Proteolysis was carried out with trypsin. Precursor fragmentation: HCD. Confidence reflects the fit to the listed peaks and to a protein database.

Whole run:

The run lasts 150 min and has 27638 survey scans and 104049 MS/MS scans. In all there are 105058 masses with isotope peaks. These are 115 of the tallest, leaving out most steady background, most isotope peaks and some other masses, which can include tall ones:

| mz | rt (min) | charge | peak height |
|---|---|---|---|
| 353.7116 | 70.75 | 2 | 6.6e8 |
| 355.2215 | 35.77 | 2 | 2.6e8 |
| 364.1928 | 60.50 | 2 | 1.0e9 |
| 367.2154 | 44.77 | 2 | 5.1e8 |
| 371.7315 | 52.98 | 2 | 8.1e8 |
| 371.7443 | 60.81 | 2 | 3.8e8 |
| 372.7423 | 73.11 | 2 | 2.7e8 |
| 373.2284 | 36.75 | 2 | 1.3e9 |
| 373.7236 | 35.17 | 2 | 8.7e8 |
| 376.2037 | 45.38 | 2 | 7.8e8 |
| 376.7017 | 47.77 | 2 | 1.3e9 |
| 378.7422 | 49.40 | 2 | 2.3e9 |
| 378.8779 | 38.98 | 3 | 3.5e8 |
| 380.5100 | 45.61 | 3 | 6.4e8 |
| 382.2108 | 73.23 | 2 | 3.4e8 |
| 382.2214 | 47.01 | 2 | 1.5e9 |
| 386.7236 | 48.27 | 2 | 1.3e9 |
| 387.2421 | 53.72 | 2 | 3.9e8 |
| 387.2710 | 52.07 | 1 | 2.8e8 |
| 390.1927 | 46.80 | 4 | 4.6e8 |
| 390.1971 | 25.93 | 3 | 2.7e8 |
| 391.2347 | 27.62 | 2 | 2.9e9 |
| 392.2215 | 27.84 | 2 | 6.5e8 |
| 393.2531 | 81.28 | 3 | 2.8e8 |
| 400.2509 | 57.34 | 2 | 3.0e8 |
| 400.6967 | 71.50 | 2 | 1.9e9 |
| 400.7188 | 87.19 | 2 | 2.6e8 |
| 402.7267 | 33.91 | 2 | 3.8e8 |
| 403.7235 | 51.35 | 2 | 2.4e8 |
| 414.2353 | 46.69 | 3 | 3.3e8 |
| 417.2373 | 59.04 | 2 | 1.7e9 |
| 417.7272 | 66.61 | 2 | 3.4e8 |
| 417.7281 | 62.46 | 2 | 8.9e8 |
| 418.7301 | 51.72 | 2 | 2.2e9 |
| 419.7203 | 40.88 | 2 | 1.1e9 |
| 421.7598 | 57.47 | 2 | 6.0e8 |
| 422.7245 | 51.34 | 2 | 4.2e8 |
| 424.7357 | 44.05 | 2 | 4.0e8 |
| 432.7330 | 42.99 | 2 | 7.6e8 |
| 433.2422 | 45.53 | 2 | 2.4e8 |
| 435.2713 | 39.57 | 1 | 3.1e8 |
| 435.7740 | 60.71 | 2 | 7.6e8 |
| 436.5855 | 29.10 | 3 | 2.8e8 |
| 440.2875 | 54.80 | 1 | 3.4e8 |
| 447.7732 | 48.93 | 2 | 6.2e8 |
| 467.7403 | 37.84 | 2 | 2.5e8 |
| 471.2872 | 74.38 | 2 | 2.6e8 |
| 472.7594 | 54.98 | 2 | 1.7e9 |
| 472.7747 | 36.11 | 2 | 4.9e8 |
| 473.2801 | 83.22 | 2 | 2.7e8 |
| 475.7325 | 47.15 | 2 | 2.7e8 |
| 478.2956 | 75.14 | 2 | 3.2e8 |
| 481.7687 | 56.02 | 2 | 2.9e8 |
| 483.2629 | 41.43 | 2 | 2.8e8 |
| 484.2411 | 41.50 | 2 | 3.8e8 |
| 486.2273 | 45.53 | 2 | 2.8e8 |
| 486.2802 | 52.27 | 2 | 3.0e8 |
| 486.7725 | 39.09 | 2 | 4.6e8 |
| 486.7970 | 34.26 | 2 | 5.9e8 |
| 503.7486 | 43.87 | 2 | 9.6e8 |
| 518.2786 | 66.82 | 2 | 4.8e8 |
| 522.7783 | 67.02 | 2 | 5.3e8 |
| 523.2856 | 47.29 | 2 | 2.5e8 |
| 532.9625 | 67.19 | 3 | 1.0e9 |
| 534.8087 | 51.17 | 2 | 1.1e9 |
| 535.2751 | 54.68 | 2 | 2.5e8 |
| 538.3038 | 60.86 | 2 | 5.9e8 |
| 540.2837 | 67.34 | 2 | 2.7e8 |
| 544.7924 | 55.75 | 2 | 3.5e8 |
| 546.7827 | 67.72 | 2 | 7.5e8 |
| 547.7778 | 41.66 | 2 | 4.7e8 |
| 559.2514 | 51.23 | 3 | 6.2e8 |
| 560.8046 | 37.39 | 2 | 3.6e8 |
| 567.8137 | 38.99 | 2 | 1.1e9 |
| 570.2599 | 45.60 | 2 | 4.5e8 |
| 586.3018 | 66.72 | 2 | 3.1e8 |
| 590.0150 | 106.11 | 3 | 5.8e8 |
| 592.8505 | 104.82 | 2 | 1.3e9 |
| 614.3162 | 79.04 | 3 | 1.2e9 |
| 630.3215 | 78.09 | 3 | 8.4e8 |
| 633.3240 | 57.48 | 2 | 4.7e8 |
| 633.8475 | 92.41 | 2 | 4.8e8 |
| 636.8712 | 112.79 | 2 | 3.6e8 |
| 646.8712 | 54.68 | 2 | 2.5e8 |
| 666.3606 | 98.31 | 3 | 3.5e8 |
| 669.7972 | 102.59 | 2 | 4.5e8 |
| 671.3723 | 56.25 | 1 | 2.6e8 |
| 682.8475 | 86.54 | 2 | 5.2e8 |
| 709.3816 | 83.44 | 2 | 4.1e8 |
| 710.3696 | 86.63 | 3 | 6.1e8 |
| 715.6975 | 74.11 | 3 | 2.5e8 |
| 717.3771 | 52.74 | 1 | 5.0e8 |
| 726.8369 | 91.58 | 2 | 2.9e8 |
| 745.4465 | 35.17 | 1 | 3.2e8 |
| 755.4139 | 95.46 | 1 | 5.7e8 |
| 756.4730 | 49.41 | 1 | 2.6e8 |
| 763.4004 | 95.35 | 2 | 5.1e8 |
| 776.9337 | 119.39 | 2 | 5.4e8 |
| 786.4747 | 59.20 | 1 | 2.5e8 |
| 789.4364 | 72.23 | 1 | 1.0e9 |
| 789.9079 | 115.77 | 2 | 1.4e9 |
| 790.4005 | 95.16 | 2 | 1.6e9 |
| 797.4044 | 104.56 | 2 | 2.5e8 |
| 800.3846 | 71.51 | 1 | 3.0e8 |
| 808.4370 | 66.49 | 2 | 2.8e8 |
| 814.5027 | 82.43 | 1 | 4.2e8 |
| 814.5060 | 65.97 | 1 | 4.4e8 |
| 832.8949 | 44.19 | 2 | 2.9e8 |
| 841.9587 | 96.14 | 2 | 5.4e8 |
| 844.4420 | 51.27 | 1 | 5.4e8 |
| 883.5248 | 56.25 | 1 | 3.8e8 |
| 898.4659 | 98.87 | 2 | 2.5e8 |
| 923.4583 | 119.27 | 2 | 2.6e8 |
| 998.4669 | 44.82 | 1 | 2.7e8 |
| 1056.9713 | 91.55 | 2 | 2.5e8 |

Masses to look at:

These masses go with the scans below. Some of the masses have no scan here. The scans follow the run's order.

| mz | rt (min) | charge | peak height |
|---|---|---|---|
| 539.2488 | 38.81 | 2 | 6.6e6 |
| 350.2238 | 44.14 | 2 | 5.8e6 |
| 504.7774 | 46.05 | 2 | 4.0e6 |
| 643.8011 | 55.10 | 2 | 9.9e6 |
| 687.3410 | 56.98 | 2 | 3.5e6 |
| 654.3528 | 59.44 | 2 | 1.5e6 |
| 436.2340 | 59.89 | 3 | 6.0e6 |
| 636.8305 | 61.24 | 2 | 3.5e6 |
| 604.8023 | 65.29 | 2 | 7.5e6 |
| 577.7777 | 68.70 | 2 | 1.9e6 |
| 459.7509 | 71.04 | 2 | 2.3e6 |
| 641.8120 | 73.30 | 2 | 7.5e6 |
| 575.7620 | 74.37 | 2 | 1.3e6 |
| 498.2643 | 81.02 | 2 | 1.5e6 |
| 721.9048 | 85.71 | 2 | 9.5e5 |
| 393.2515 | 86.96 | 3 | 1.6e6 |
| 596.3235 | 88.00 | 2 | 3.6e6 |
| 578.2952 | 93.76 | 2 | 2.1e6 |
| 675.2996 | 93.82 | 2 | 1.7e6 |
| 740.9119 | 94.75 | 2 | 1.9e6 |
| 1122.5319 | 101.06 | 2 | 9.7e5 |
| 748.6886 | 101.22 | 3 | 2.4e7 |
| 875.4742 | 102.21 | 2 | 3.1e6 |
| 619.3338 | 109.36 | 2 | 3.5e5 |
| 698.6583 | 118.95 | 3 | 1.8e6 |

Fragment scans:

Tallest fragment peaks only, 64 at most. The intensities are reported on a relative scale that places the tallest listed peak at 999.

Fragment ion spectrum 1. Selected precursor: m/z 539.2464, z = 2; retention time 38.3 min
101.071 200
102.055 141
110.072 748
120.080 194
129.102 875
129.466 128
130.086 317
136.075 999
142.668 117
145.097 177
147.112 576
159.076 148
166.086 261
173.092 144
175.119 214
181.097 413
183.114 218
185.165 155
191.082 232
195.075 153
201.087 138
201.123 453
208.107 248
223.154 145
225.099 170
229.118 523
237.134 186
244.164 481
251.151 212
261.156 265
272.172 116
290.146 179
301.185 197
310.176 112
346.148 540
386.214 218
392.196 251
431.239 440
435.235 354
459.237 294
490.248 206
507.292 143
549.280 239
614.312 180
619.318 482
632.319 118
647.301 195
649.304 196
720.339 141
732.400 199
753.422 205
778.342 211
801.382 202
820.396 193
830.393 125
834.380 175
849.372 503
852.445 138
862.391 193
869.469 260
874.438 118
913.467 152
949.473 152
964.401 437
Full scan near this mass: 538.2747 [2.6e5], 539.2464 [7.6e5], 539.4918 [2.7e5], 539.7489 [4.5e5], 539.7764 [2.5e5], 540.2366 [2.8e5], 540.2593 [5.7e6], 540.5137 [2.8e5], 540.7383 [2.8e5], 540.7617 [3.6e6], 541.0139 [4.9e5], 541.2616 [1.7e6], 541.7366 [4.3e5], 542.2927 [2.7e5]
Peptide matches: {"LDAEEQMNK": "99%"}
Peaks accounted for:
| m/z | ion |
|---|---|
| 129.102 | y1-H2O |
| 147.112 | y1 |
| 229.118 | b2 |
| 849.372 | y7 |
| 201.123 | a2 |
| 964.401 | y8 |
| 130.086 | y1-NH3 |
| 261.156 | y2 |
| 392.196 | y3 |
| 778.342 | y6 |
| 101.071 | imm. Q |
| 649.304 | y5 |
| 102.055 | imm. E |

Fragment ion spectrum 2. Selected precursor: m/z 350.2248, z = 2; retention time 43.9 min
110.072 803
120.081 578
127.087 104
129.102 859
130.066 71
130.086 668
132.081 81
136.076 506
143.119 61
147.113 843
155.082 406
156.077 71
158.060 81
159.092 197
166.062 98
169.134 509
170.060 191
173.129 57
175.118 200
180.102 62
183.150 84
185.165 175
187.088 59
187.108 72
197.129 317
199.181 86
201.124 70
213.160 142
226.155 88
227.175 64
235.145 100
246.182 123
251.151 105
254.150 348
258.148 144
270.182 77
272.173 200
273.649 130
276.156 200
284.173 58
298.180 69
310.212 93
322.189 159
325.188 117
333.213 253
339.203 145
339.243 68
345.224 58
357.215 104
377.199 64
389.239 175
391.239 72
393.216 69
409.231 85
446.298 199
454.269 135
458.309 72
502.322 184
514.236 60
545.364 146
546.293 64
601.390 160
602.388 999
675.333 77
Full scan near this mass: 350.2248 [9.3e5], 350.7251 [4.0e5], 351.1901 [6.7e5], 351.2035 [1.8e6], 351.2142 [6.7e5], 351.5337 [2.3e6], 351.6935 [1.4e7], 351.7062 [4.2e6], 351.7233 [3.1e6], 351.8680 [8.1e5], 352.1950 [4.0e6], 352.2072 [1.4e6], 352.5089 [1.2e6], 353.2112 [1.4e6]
Peptide matches: {"PGVISVK": "99%"}
Peaks accounted for:
| m/z | ion |
|---|---|
| 602.388 | y6 |
| 129.102 | y1-H2O |
| 147.113 | y1 |
| 130.086 | y1-NH3 |
| 155.082 | b2 |
| 254.150 | b3 |
| 333.213 | y3 |
| 446.298 | y4 |
| 545.364 | y5 |
| 454.269 | b5 |
| 246.182 | y2 |
| 127.087 | a2 |
| 357.215 | internal GVIS |
| 226.155 | a3 |
| 270.182 | internal GVI |

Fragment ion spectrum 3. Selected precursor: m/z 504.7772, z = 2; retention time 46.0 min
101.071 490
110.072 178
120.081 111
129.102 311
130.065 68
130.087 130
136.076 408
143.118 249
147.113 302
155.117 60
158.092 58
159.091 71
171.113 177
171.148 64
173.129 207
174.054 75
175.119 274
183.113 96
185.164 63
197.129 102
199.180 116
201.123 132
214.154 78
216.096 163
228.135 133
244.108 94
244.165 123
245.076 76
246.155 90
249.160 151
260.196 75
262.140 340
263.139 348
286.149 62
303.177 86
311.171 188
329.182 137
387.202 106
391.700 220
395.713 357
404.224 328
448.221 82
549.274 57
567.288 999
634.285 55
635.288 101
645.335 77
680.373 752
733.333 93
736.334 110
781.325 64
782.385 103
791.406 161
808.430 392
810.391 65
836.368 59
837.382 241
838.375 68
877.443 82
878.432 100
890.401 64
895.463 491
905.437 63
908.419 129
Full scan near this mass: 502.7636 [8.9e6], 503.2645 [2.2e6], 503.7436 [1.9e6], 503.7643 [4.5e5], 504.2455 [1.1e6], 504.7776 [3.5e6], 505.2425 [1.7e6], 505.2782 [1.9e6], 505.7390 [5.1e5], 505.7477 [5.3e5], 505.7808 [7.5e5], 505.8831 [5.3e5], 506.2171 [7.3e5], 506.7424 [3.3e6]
Peptide matches: {"LSQIYTQR": "98%"}
Peaks accounted for:
| m/z | ion |
|---|---|
| 567.288 | y4 |
| 680.373 | y5 |
| 895.463 | y7 |
| 101.071 | imm. Q |
| 136.076 | imm. Y |
| 808.430 | y6 |
| 395.713 | y6-H2O^2+ |
| 404.224 | y3 |
| 175.119 | y1 |
| 173.129 | a2 |
| 311.171 | b3-H2O |
| 216.096 | internal SQ |
| 791.406 | y6-NH3 |
| 329.182 | b3 |
| 201.123 | b2 |
| 387.202 | y3-NH3 |
| 878.432 | y7-NH3 |
| 183.113 | b2-H2O |
| 303.177 | y2 |
| 286.149 | y2-NH3 |
| 158.092 | y1-NH3 |
| 549.274 | y4-H2O |

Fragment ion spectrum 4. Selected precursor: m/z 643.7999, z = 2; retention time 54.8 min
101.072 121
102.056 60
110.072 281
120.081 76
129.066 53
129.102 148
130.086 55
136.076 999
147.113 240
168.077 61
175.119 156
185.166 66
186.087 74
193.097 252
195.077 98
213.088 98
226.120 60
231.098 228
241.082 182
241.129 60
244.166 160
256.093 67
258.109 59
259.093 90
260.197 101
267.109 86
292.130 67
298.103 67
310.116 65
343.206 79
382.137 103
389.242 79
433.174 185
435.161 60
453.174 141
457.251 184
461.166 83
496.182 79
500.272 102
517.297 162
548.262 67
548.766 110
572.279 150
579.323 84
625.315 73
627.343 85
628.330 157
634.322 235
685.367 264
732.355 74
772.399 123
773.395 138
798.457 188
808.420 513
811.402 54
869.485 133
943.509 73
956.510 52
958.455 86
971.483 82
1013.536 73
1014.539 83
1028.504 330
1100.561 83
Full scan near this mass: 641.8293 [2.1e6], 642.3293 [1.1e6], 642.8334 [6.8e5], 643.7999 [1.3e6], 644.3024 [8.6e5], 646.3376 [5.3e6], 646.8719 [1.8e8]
Peptide matches: {"EEGYYQQELK": "99%"}
Peaks accounted for:
| m/z | ion |
|---|---|
| 136.076 | imm. Y |
| 808.420 | y6 |
| 1028.504 | y8 |
| 147.113 | y1 |
| 231.098 | a2 |
| 241.082 | b2-H2O |
| 517.297 | y4 |
| 628.330 | y5-NH3 |
| 129.102 | y1-H2O |
| 101.072 | imm. Q |
| 500.272 | y4-NH3 |
| 260.197 | y2 |
| 259.093 | b2 |
| 627.343 | y5-H2O |
| 461.166 | b4-H2O |
| 971.483 | y7 |
| 389.242 | y3 |
| 298.103 | b3-H2O |
| 292.130 | internal YQ |
| 102.056 | a1 |
| 258.109 | internal QE |
| 130.086 | y1-NH3 |

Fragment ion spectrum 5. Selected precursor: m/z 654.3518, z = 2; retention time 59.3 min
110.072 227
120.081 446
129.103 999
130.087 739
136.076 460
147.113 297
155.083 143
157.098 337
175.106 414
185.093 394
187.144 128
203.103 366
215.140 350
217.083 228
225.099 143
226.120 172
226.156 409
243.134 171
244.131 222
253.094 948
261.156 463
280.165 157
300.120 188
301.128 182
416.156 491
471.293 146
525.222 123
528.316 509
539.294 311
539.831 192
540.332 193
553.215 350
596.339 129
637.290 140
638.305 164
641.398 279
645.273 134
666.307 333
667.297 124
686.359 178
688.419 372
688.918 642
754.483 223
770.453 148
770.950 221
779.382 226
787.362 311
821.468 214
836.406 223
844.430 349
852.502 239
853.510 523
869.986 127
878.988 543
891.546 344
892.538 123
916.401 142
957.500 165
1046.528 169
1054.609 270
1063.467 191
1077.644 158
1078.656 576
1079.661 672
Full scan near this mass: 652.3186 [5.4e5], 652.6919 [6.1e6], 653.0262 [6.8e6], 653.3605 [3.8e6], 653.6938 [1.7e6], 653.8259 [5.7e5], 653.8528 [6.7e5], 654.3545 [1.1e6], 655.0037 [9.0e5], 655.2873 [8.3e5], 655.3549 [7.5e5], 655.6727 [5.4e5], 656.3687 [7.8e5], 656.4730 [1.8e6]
Peptide matches: {"DHYHLIGPLNK via the M+1 peak": "99%"}
Peaks accounted for:
| m/z | ion |
|---|---|
| 129.103 | y1-H2O |
| 253.094 | b2 |
| 130.087 | y1-NH3 |
| 528.316 | y5 |
| 416.156 | b3 |
| 261.156 | y2 |
| 136.076 | imm. Y |
| 553.215 | b4 |
| 891.546 | y8 |
| 666.307 | b5 |
| 147.113 | y1 |
| 641.398 | y6 |
| 1054.609 | y9 |
| 110.072 | imm. H |
| 779.382 | b6 |
| 754.483 | y7 |
| 836.406 | b7 |
| 244.131 | y2-NH3 |
| 638.305 | a5 |
| 471.293 | y4 |
| 225.099 | a2 |
| 596.339 | y10^2+ |
| 525.222 | a4 |

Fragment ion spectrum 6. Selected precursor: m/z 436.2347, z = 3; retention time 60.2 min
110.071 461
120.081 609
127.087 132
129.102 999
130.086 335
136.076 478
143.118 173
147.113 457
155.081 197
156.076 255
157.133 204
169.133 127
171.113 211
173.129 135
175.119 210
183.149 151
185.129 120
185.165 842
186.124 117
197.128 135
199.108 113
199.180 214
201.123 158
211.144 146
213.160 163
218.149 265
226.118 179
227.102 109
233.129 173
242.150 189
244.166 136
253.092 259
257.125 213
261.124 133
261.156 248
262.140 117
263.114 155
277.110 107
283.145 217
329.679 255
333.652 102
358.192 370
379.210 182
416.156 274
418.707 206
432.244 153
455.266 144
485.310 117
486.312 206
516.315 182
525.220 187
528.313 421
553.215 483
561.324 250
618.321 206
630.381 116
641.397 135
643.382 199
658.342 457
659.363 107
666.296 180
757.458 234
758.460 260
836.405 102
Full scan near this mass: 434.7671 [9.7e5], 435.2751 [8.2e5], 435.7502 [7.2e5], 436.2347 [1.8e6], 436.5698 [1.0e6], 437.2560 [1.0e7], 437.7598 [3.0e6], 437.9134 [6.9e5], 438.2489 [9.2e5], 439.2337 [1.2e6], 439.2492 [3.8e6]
Peptide matches: {"DHYHLIGPLNK": "99%"}
Peaks accounted for:
| m/z | ion |
|---|---|
| 129.102 | y1-H2O |
| 553.215 | b4 |
| 136.076 | imm. Y |
| 110.071 | imm. H |
| 147.113 | y1 |
| 528.313 | y5 |
| 130.086 | y1-NH3 |
| 416.156 | b3 |
| 253.092 | b2 |
| 261.156 | y2 |
| 418.707 | b7^2+ |
| 525.220 | a4 |
| 666.296 | b5 |
| 641.397 | y6 |
| 277.110 | b4^2+ |
| 333.652 | b5^2+ |
| 836.405 | b7 |

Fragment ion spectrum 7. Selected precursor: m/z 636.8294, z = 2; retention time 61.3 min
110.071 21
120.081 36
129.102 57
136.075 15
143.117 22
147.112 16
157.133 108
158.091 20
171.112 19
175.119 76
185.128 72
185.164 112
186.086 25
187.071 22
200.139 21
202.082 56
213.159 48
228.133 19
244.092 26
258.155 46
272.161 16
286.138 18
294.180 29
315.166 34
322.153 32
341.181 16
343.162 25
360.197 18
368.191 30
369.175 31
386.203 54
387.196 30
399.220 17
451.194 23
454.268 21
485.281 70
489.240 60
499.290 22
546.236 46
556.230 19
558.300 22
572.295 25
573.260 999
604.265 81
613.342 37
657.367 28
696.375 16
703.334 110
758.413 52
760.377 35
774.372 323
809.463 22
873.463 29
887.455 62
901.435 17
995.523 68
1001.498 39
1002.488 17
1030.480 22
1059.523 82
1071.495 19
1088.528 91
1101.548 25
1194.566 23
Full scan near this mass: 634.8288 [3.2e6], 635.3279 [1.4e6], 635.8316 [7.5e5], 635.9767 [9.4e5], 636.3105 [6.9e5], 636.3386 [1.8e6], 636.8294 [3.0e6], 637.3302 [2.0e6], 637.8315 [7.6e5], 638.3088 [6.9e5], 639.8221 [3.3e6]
Peptide matches: no peptide assigned
A peptide near this m/z would explain some peaks: IVGELM(ox)QPGGVR/2 at m/z 636.34, with y1 175.119, b2 213.159, y5 485.281, y6 613.342, y7 760.377, y8 873.463, y10 1059.523

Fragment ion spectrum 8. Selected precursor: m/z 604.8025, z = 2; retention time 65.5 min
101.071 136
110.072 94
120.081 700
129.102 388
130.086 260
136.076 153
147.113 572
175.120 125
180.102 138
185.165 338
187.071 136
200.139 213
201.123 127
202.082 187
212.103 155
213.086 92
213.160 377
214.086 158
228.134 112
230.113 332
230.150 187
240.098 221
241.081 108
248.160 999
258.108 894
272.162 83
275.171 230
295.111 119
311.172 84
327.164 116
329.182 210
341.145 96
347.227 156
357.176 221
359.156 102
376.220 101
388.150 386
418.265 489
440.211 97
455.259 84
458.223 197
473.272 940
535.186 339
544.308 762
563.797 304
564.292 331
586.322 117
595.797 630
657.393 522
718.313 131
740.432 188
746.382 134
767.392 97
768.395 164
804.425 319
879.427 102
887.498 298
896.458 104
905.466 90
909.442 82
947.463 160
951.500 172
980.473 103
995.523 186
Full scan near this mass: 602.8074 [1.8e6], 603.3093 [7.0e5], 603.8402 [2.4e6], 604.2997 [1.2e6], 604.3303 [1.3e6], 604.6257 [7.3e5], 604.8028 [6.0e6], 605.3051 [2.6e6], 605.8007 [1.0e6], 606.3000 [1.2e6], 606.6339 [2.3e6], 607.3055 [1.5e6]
Peptide matches: {"GELYHDSIFK": "60%"}
Peaks accounted for:
| m/z | ion |
|---|---|
| 120.081 | imm. F |
| 595.797 | precursor-H2O^2+ |
| 147.113 | y1 |
| 129.102 | y1-H2O |
| 130.086 | y1-NH3 |
| 136.076 | imm. Y |
| 187.071 | b2 |
| 746.382 | y6 |
| 110.072 | imm. H |
| 272.162 | a3 |
| 909.442 | y7 |

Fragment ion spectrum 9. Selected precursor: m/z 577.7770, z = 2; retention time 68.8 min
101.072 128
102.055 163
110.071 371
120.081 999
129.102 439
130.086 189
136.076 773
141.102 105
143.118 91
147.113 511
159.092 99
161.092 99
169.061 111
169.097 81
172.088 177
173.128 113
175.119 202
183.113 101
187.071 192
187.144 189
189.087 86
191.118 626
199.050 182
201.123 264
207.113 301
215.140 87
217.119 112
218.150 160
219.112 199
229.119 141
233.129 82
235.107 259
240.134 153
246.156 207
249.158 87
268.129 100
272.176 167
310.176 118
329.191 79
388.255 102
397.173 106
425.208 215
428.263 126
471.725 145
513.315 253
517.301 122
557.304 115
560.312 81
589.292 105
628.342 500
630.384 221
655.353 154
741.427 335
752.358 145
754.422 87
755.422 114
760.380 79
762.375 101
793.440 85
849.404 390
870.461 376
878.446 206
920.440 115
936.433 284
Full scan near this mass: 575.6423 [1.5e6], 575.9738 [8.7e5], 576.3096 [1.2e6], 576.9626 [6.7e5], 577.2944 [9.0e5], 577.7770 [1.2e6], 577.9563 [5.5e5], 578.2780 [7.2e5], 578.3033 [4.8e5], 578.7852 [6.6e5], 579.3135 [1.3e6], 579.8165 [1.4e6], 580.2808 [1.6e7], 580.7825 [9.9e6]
Peptide matches: {"AYAPYDDLAR": "99%"}
Peaks accounted for:
| m/z | ion |
|---|---|
| 136.076 | imm. Y |
| 849.404 | y7 |
| 207.113 | a2 |
| 235.107 | b2 |
| 425.208 | y7^2+ |
| 246.156 | y2 |
| 175.119 | y1 |
| 752.358 | y6 |
| 920.440 | y8 |
| 589.292 | y5 |

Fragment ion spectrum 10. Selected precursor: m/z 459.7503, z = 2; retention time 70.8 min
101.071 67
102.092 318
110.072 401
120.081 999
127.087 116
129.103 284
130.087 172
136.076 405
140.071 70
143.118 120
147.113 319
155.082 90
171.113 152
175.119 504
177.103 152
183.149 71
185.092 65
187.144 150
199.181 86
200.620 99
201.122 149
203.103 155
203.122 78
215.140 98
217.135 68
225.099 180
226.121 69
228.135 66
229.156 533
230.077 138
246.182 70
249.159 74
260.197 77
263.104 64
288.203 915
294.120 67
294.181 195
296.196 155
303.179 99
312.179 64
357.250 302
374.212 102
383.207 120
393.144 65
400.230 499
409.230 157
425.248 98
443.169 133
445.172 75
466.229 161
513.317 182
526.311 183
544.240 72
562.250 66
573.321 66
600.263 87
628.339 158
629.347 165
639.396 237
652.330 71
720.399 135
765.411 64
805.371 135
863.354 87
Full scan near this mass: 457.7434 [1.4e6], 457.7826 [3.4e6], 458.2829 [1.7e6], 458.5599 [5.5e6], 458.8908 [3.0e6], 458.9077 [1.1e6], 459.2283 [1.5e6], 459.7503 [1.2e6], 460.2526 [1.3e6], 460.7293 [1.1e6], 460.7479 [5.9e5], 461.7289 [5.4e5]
Peptide matches: {"TPFTDPLK": "99%"}
Peaks accounted for:
| m/z | ion |
|---|---|
| 120.081 | imm. F |
| 147.113 | y1 |
| 357.250 | y3 |
| 129.103 | y1-H2O |
| 130.087 | y1-NH3 |
| 409.230 | y7^2+ |
| 171.113 | a2 |
| 720.399 | y6 |
| 260.197 | y2 |
| 544.240 | b5-H2O |
| 573.321 | y5 |
| 562.250 | b5 |

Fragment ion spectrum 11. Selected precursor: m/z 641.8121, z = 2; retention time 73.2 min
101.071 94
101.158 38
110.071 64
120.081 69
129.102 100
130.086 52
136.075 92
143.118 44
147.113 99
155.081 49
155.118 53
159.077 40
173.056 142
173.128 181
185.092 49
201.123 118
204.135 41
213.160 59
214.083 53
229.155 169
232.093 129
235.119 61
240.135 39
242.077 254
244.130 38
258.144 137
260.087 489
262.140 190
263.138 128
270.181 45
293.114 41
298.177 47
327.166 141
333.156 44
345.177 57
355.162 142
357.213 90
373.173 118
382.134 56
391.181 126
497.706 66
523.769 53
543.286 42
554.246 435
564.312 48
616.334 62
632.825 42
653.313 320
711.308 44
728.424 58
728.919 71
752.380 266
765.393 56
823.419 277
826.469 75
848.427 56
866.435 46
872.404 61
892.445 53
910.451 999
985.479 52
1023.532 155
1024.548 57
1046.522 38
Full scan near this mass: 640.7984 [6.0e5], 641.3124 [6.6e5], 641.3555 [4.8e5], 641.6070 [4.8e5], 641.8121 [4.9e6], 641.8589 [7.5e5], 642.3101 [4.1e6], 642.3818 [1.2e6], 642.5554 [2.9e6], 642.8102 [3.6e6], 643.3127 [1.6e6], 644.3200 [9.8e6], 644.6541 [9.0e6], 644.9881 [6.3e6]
Peptide matches: {"DGSISAVVYEDK": "99%"}
Peaks accounted for:
| m/z | ion |
|---|---|
| 910.451 | y8 |
| 260.087 | b3 |
| 554.246 | y4 |
| 653.313 | y5 |
| 823.419 | y7 |
| 752.380 | y6 |
| 242.077 | b3-H2O |
| 262.140 | y2 |
| 173.128 | internal SI-CO |
| 1023.532 | y9 |
| 173.056 | b2 |
| 355.162 | b4-H2O |
| 258.144 | internal GSI |
| 232.093 | a3 |
| 263.138 | internal VY |
| 391.181 | y3 |
| 201.123 | internal SI |
| 373.173 | b4 |
| 129.102 | y1-H2O |
| 147.113 | y1 |
| 136.075 | imm. Y |
| 357.213 | internal SAVV |
| 345.177 | a4 |
| 892.445 | b9 |
| 130.086 | y1-NH3 |
| 270.181 | internal AVV |
| 293.114 | internal YE |
| 159.077 | internal SA |
| 240.135 | internal GSI-H2O |
| 244.130 | y2-H2O |
Further peaks fit a co-eluting peptide: AVAHTVADTLQPGLPHKPLPSDLGK/4 at m/z 641.36, with y2 204.135, y6 616.334, b8 765.393, y8 826.469, b9 866.435

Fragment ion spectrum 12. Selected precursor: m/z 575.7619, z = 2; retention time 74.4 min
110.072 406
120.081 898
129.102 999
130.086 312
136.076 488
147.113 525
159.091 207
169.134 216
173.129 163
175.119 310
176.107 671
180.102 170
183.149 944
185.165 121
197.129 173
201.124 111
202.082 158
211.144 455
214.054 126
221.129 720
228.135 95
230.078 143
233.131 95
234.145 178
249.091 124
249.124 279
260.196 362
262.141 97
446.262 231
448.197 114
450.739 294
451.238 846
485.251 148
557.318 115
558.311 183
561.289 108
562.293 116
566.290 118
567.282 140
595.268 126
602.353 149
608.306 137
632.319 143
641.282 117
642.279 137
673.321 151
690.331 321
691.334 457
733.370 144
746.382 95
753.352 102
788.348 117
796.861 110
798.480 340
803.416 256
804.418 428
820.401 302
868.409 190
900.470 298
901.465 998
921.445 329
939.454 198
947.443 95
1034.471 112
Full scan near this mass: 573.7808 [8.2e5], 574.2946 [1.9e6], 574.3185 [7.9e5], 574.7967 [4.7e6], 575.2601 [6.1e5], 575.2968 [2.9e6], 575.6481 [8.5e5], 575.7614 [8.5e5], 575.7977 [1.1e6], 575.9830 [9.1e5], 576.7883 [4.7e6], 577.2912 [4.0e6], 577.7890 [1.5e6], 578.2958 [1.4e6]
Peptide matches: {"NDTSTFYFR": "99%"}
Peaks accounted for:
| m/z | ion |
|---|---|
| 120.081 | imm. F |
| 136.076 | imm. Y |
| 921.445 | y7 |
| 175.119 | y1 |
| 820.401 | y6 |
| 202.082 | a2 |
| 485.251 | y3 |
| 733.370 | y5 |
| 230.078 | b2 |
| 632.319 | y4 |
Further peaks fit a co-eluting peptide: FTPLEDGELK/2 at m/z 574.80, with y1 147.113, b2 249.124, y2 260.196, y4 446.262, y5 561.289, y6 690.331, y7 803.416, y8 900.470

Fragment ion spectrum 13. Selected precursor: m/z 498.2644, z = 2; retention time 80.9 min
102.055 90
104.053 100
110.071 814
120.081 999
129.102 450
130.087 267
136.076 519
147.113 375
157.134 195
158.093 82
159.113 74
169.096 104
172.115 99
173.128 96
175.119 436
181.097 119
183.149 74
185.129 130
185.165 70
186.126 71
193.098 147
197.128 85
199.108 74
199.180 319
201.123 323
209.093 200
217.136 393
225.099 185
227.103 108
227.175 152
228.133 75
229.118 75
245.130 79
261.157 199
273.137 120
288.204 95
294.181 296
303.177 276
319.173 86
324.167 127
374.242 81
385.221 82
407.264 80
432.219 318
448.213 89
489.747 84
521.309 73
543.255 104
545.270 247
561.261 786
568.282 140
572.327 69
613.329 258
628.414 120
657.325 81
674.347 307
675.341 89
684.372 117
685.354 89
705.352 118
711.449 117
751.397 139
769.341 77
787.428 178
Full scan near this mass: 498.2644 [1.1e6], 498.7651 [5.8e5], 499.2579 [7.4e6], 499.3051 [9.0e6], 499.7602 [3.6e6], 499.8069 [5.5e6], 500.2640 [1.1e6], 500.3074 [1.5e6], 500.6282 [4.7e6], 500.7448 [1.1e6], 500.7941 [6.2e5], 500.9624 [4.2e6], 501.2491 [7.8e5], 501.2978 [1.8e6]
Peptide matches: {"(pyro)-QPLLEEQR": "99%"}
Peaks accounted for:
| m/z | ion |
|---|---|
| 561.261 | y4 |
| 175.119 | y1 |
| 432.219 | y3 |
| 674.347 | y5 |
| 294.181 | a3 |
| 303.177 | y2 |
| 209.093 | b2 |
| 787.428 | y6 |
| 181.097 | a2 |
| 543.255 | y4-H2O |
| 102.055 | imm. E |
| 675.341 | b6-H2O |
| 489.747 | precursor-NH3^2+ |
| 158.093 | y1-NH3 |
| 657.325 | y5-NH3 |
Further peaks fit a co-eluting peptide: RIDIDAFDPESGR/3 at m/z 497.58, with y3 319.173, b3 385.221, y4 448.213, y5 545.270, b5 613.329, b6 684.372

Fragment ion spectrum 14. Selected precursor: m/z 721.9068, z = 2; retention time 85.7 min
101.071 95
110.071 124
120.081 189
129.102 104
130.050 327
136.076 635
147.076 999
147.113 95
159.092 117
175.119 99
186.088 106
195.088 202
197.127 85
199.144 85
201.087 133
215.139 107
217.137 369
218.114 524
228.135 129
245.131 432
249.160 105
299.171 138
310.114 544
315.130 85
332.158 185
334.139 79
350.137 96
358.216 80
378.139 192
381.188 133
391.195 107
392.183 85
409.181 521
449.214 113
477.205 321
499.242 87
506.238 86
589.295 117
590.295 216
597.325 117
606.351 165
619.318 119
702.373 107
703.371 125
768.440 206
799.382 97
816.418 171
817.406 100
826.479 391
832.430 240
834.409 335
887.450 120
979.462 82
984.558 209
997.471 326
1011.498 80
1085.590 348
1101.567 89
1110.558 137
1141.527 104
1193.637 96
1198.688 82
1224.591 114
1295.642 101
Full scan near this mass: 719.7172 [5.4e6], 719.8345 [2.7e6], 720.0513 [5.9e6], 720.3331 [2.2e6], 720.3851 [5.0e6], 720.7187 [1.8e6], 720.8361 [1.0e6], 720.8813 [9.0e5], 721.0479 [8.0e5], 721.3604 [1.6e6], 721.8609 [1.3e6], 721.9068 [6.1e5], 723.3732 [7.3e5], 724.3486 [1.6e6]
Peptide matches: {"MLITGTPLQNNIK": "90%"}
Peaks accounted for:
| m/z | ion |
|---|---|
| 245.131 | b2 |
| 826.479 | y7 |
| 217.137 | a2 |
| 1085.590 | y10 |
| 984.558 | y9 |
| 129.102 | y1-H2O |
| 101.071 | imm. Q |
| 147.113 | y1 |
| 1198.688 | y11 |
| 358.216 | b3 |

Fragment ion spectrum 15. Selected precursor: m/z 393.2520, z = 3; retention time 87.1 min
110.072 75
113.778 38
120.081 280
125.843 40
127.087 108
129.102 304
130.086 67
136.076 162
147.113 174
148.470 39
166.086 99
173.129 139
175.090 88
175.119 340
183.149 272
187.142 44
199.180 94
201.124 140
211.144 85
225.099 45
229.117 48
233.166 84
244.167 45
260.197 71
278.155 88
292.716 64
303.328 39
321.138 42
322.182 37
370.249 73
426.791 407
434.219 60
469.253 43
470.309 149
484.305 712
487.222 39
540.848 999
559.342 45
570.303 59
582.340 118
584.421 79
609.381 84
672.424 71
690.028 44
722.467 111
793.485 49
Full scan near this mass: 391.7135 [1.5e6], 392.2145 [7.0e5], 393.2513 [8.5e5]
Peptide matches: none found

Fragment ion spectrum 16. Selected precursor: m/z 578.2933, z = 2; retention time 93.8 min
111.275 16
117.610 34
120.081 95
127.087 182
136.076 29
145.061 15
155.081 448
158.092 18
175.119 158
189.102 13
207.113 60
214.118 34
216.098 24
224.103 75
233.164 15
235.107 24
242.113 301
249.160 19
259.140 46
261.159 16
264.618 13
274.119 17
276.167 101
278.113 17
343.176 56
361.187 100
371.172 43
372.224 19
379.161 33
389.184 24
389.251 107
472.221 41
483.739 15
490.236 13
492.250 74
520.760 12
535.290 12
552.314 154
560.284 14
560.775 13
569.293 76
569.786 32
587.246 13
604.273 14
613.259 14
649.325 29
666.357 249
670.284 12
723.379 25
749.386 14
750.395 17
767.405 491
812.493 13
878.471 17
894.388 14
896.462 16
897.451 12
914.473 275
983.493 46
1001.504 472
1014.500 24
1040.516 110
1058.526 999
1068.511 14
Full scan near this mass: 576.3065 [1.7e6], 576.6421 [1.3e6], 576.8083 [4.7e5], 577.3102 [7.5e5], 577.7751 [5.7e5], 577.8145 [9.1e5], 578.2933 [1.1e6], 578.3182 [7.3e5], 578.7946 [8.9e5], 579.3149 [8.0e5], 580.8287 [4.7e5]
Peptide matches: {"PGSFTNYITR": "99%"}
Peaks accounted for:
| m/z | ion |
|---|---|
| 1058.526 | y9 |
| 767.405 | y6 |
| 1001.504 | y8 |
| 155.081 | b2 |
| 242.113 | b3 |
| 914.473 | y7 |
| 666.357 | y5 |
| 127.087 | a2 |
| 175.119 | y1 |
| 552.314 | y4 |
| 1040.516 | y9-H2O |
| 389.251 | y3 |
| 276.167 | y2 |
| 361.187 | a4 |
| 120.081 | imm. F |
| 569.293 | precursor-H2O^2+ |
| 224.103 | b3-H2O |
| 492.250 | y8-H2O^2+ |
| 207.113 | internal SF-CO |
| 259.140 | y2-NH3 |
| 983.493 | y8-H2O |
| 371.172 | b4-H2O |
| 472.221 | b5-H2O |
| 214.118 | a3 |
| 379.161 | internal TNY |
| 569.786 | precursor-NH3^2+ |
| 136.076 | imm. Y |
| 649.325 | y5-NH3 |
| 235.107 | internal SF |
| 389.184 | b4 |
| 216.098 | internal TN |
| 372.224 | y3-NH3 |
| 158.092 | y1-NH3 |
| 278.113 | internal NY |
| 896.462 | y7-H2O |
| 145.061 | internal GS |
| 604.273 | b6 |
| 587.246 | b6-NH3 |
| 897.451 | y7-NH3 |
| 535.290 | y4-NH3 |
| 520.760 | y9-H2O^2+ |

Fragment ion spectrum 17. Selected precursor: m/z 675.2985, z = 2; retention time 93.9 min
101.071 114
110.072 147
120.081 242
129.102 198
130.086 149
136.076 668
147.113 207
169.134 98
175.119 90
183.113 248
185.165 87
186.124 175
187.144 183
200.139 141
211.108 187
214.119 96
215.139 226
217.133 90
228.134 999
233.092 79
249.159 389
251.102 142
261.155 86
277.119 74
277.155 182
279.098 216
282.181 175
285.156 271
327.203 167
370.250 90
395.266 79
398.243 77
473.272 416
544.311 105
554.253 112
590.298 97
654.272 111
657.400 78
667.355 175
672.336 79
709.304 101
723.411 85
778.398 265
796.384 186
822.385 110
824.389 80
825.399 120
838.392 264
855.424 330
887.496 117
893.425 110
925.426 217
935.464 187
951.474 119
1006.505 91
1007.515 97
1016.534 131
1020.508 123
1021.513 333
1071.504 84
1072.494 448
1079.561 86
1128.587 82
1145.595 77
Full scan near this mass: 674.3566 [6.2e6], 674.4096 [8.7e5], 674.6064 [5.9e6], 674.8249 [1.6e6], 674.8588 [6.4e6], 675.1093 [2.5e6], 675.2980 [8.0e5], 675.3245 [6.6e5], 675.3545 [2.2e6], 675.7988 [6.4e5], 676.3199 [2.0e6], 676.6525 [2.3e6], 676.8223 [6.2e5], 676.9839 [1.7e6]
Peptide matches: {"YDTDPFTTFDK": "90%"}
Peaks accounted for:
| m/z | ion |
|---|---|
| 136.076 | imm. Y |
| 855.424 | y7 |
| 838.392 | y7-NH3 |
| 120.081 | imm. F |
| 279.098 | b2 |
| 147.113 | y1 |
| 129.102 | y1-H2O |
| 130.086 | y1-NH3 |
| 251.102 | a2 |
| 1071.504 | y9 |

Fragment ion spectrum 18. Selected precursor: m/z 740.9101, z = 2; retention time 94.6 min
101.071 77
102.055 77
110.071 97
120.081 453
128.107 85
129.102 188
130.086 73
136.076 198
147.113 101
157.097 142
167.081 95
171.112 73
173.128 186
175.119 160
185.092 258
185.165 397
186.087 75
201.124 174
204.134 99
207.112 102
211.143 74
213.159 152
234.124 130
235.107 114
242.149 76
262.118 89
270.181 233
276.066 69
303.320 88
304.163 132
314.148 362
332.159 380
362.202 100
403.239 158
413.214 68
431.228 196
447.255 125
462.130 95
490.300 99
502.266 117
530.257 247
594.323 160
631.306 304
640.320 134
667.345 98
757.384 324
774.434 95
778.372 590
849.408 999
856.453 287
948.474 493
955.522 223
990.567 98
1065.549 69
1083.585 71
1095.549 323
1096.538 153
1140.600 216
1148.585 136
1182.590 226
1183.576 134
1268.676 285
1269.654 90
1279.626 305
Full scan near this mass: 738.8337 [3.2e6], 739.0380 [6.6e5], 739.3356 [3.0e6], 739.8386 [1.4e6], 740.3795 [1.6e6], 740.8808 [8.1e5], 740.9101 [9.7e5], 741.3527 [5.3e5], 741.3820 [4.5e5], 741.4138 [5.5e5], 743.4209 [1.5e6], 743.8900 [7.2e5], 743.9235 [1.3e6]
Peptide matches: {"VLGAGQVVYFGSVGK": "99%"}
Peaks accounted for:
| m/z | ion |
|---|---|
| 120.081 | imm. F |
| 185.165 | a2 |
| 314.148 | internal GAGQ |
| 757.384 | y7 |
| 856.453 | y8 |
| 270.181 | b3 |
| 955.522 | y9 |
| 1140.600 | y11 |
| 136.076 | imm. Y |
| 129.102 | y1-H2O |
| 594.323 | y6 |
| 213.159 | b2 |
| 447.255 | y5 |
| 147.113 | y1 |
| 204.134 | y2 |
| 101.071 | imm. Q |
| 242.149 | internal LGA |
| 186.087 | internal GAG |
| 130.086 | y1-NH3 |
| 1083.585 | y10 |

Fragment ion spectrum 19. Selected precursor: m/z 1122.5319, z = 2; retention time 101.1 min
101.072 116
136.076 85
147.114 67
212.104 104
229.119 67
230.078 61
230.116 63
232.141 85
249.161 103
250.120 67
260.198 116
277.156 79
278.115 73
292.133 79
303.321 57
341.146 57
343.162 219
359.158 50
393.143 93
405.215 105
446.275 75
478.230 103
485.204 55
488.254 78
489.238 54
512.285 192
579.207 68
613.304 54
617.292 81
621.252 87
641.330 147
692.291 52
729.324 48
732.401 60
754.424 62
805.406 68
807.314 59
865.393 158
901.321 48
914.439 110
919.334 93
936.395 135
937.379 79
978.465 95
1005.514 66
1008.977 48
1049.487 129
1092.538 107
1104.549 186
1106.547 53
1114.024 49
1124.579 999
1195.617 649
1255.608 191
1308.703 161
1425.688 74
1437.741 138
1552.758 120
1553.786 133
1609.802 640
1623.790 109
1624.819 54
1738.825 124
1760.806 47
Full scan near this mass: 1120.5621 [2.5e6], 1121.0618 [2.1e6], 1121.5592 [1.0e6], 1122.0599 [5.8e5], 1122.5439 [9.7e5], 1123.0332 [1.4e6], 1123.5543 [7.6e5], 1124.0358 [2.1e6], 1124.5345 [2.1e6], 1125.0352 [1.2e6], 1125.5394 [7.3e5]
Peptide matches: {"LDNYDADEIAPLC(cam)IEHDLK": "99%"}
Peaks accounted for:
| m/z | ion |
|---|---|
| 1124.579 | y9 |
| 1195.617 | y10 |
| 343.162 | b3 |
| 512.285 | y4 |
| 1308.703 | y11 |
| 641.330 | y5 |
| 1437.741 | y12 |
| 1049.487 | b18^2+ |
| 1738.825 | y15 |
| 1552.758 | y13 |
| 260.198 | y2 |
| 914.439 | y7 |
| 1623.790 | y14 |
| 919.334 | b8-NH3 |
| 393.143 | internal DNY |
| 621.252 | b5 |
| 136.076 | imm. Y |
| 278.115 | internal NY |
| 250.120 | internal NY-CO |
| 229.119 | b2 |
| 147.114 | y1 |
| 754.424 | y6 |
| 230.078 | internal DN |
| 807.314 | b7 |
| 613.304 | internal PLC(cam)IE |
| 1106.547 | y9-H2O |
| 692.291 | b6 |
| 1114.024 | precursor-NH3^2+ |

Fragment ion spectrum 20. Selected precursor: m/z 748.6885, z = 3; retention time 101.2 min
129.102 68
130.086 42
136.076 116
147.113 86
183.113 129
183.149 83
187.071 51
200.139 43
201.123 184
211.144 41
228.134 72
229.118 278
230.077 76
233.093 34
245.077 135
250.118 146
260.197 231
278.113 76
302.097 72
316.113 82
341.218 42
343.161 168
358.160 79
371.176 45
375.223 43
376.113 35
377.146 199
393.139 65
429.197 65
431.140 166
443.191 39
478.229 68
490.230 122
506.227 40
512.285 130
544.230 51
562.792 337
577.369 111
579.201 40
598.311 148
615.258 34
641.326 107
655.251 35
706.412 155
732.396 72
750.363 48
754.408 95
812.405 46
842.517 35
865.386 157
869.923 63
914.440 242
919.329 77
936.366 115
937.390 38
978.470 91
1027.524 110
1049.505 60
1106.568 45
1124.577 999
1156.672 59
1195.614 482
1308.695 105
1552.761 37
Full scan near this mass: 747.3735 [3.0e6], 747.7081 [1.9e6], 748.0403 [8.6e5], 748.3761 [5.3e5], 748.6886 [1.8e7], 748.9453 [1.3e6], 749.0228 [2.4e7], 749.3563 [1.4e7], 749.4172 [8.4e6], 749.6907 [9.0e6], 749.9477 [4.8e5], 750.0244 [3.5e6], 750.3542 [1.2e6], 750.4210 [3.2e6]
The same neutral mass as scan 19, in a different charge state and at about the same time. Shared peaks include that scan's y4, y5, y6, y7, y9, y10, y11 and y13.
Peptide matches: {"LDNYDADEIAPLC(cam)IEHDLK": "99%"}
Peaks accounted for:
| m/z | ion |
|---|---|
| 1124.577 | y9 |
| 1195.614 | y10 |
| 562.792 | y9^2+ |
| 229.118 | b2 |
| 914.440 | y7 |
| 260.197 | y2 |
| 201.123 | a2 |
| 343.161 | b3 |
| 431.140 | internal DADE |
| 598.311 | y10^2+ |
| 250.118 | internal NY-CO |
| 245.077 | internal DE |
| 512.285 | y4 |
| 136.076 | imm. Y |
| 936.366 | b8 |
| 1027.524 | y8 |
| 641.326 | y5 |
| 1308.695 | y11 |
| 754.408 | y6 |
| 147.113 | y1 |
| 183.149 | internal PL-CO |
| 316.113 | internal ADE |
| 358.160 | internal DEI |
| 919.329 | b8-NH3 |
| 278.113 | internal NY |
| 230.077 | internal DN |
| 302.097 | internal DAD |
| 129.102 | y1-H2O |
| 478.229 | a4 |
| 429.197 | internal ADEI |
| 393.139 | internal DNY |
| 869.923 | y15^2+ |
| 187.071 | internal DA |
| 750.363 | internal PLC(cam)IEH |
| 812.405 | y14^2+ |
| 1106.568 | y9-H2O |
| 371.176 | internal PLC(cam) |
| 375.223 | y3 |
| 130.086 | y1-NH3 |
| 211.144 | internal PL |
| 506.227 | b4 |
| 1552.761 | y13 |

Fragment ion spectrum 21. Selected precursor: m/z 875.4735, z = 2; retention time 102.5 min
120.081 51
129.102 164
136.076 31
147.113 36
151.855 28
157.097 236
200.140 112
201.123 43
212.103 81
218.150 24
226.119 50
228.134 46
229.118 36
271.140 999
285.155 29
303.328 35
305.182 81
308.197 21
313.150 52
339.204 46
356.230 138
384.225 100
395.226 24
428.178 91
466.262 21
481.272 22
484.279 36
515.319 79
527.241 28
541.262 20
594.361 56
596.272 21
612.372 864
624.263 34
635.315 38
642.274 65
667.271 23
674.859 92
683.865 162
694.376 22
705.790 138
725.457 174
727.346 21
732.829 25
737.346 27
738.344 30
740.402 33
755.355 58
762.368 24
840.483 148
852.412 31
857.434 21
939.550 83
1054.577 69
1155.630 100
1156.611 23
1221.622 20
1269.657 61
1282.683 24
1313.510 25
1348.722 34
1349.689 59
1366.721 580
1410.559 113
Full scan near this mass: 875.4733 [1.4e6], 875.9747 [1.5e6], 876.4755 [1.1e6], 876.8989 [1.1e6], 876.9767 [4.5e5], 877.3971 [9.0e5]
Peptide matches: {"GVNLPNTDVDLPPLSAK": "99%"}
Peaks accounted for:
| m/z | ion |
|---|---|
| 271.140 | b3 |
| 612.372 | y6 |
| 1366.721 | y13 |
| 157.097 | b2 |
| 725.457 | y7 |
| 129.102 | a2 |
| 683.865 | y13^2+ |
| 840.483 | y8 |
| 356.230 | a4 |
| 200.140 | y2-H2O |
| 1155.630 | y11 |
| 384.225 | b4 |
| 674.859 | y13-H2O^2+ |
| 428.178 | internal PNTD |
| 939.550 | y9 |
| 212.103 | internal PN |
| 305.182 | y3 |
| 515.319 | y5 |
| 1054.577 | y10 |
| 642.274 | internal PNTDVD |
| 1349.689 | y13-NH3 |
| 594.361 | y6-H2O |
| 313.150 | internal PNT |
| 228.134 | internal NL |
| 201.123 | y2-NH3 |
| 147.113 | y1 |
| 229.118 | internal DL |
| 1348.722 | y13-H2O |
| 740.402 | y14^2+ |
| 218.150 | y2 |
| 308.197 | internal LPP |

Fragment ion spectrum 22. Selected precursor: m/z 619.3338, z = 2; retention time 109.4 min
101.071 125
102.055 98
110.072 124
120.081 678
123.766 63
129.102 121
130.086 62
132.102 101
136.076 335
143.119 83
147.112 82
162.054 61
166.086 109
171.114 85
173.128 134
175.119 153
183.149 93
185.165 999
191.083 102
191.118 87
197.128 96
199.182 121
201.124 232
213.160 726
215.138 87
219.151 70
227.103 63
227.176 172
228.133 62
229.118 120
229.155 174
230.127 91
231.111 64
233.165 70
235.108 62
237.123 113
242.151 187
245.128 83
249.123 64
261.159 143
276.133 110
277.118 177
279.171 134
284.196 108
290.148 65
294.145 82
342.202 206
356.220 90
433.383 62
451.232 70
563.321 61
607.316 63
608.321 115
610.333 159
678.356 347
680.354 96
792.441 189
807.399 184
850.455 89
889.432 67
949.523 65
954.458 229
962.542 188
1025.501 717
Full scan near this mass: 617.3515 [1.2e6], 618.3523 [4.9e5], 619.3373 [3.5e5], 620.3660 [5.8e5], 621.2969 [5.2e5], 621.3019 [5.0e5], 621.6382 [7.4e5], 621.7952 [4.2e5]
Peptide matches: {"LVAFENIFER": "99%"}
Peaks accounted for:
| m/z | ion |
|---|---|
| 185.165 | a2 |
| 213.160 | b2 |
| 1025.501 | y8 |
| 120.081 | imm. F |
| 678.356 | y5 |
| 954.458 | y7 |
| 807.399 | y6 |
| 277.118 | internal FE |
| 610.333 | precursor-H2O^2+ |
| 175.119 | y1 |
| 261.159 | internal IF |
| 284.196 | b3 |
| 102.055 | imm. E |
| 171.114 | internal VA |
| 143.119 | internal VA-CO |
| 233.165 | internal IF-CO |
| 451.232 | y3 |
| 249.123 | internal FE-CO |
| 228.133 | internal NI |

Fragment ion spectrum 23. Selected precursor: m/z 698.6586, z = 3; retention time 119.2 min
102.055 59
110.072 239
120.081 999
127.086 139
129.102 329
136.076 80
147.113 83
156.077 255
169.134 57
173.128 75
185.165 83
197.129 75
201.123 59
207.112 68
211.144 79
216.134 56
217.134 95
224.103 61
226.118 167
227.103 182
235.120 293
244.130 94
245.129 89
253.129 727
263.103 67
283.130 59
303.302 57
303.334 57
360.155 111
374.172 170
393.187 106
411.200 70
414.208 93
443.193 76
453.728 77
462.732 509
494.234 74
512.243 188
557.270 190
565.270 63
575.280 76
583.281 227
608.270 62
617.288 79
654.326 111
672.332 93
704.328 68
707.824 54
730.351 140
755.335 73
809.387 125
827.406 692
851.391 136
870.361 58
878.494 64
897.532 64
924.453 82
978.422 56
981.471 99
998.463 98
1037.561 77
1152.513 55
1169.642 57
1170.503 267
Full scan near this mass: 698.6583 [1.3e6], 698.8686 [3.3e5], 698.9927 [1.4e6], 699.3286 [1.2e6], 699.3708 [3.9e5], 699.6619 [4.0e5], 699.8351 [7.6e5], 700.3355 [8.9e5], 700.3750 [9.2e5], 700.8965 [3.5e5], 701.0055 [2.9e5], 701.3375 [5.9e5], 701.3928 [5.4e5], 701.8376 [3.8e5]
Peptide matches: {"DKPEFSFFDGPPFATGTPH": "99%"}
Peaks accounted for:
| m/z | ion |
|---|---|
| 120.081 | imm. F |
| 253.129 | y2 |
| 827.406 | y8 |
| 462.732 | y9^2+ |
| 235.120 | y2-H2O |
| 1170.503 | b10 |
| 156.077 | y1 |
| 110.072 | imm. H |
| 583.281 | y6 |
| 512.243 | y5 |
| 227.103 | b2-NH3 |
| 374.172 | internal PEF |
| 226.118 | b2-H2O |
| 730.351 | y7 |
| 851.391 | b7 |
| 809.387 | y8-H2O |
| 393.187 | y4-H2O |
| 981.471 | y10 |
| 998.463 | b8 |
| 217.134 | internal PF-CO |
| 244.130 | b2 |
| 414.208 | y8^2+ |
| 245.129 | internal PF |
| 924.453 | y9 |
| 617.288 | b5 |
| 453.728 | y9-H2O^2+ |
| 575.280 | internal PFATGT |
| 494.234 | y5-H2O |
| 755.335 | internal PEFSFF |
| 411.200 | y4 |
| 704.328 | b6 |
| 263.103 | internal FD |
| 565.270 | y6-H2O |
| 608.270 | internal PEFSF |
| 102.055 | imm. E |
| 216.134 | a2 |
| 1152.513 | b10-H2O |

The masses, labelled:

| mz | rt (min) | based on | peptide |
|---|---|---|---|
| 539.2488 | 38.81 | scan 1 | LDAEEQMNK |
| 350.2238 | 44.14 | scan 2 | PGVISVK |
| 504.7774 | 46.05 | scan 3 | LSQIYTQR |
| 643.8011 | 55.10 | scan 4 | EEGYYQQELK |
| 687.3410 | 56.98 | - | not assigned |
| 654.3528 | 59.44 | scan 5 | DHYHLIGPLNK via the M+1 peak |
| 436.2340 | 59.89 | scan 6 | DHYHLIGPLNK |
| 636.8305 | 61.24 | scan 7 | not assigned |
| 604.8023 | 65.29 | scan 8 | GELYHDSIFK (uncertain) |
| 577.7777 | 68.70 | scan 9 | AYAPYDDLAR |
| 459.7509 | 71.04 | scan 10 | TPFTDPLK |
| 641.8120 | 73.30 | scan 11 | DGSISAVVYEDK |
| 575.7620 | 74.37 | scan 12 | NDTSTFYFR |
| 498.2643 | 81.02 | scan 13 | (pyro)-QPLLEEQR |
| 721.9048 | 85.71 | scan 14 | MLITGTPLQNNIK |
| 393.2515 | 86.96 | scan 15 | not assigned |
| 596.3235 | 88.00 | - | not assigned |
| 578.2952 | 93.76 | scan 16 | PGSFTNYITR |
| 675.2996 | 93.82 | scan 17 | YDTDPFTTFDK |
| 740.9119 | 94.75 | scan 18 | VLGAGQVVYFGSVGK |
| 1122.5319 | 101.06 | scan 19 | LDNYDADEIAPLC(cam)IEHDLK |
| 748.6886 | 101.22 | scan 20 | LDNYDADEIAPLC(cam)IEHDLK |
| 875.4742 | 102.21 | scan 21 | GVNLPNTDVDLPPLSAK |
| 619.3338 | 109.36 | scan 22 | LVAFENIFER |
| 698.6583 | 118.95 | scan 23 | DKPEFSFFDGPPFATGTPH |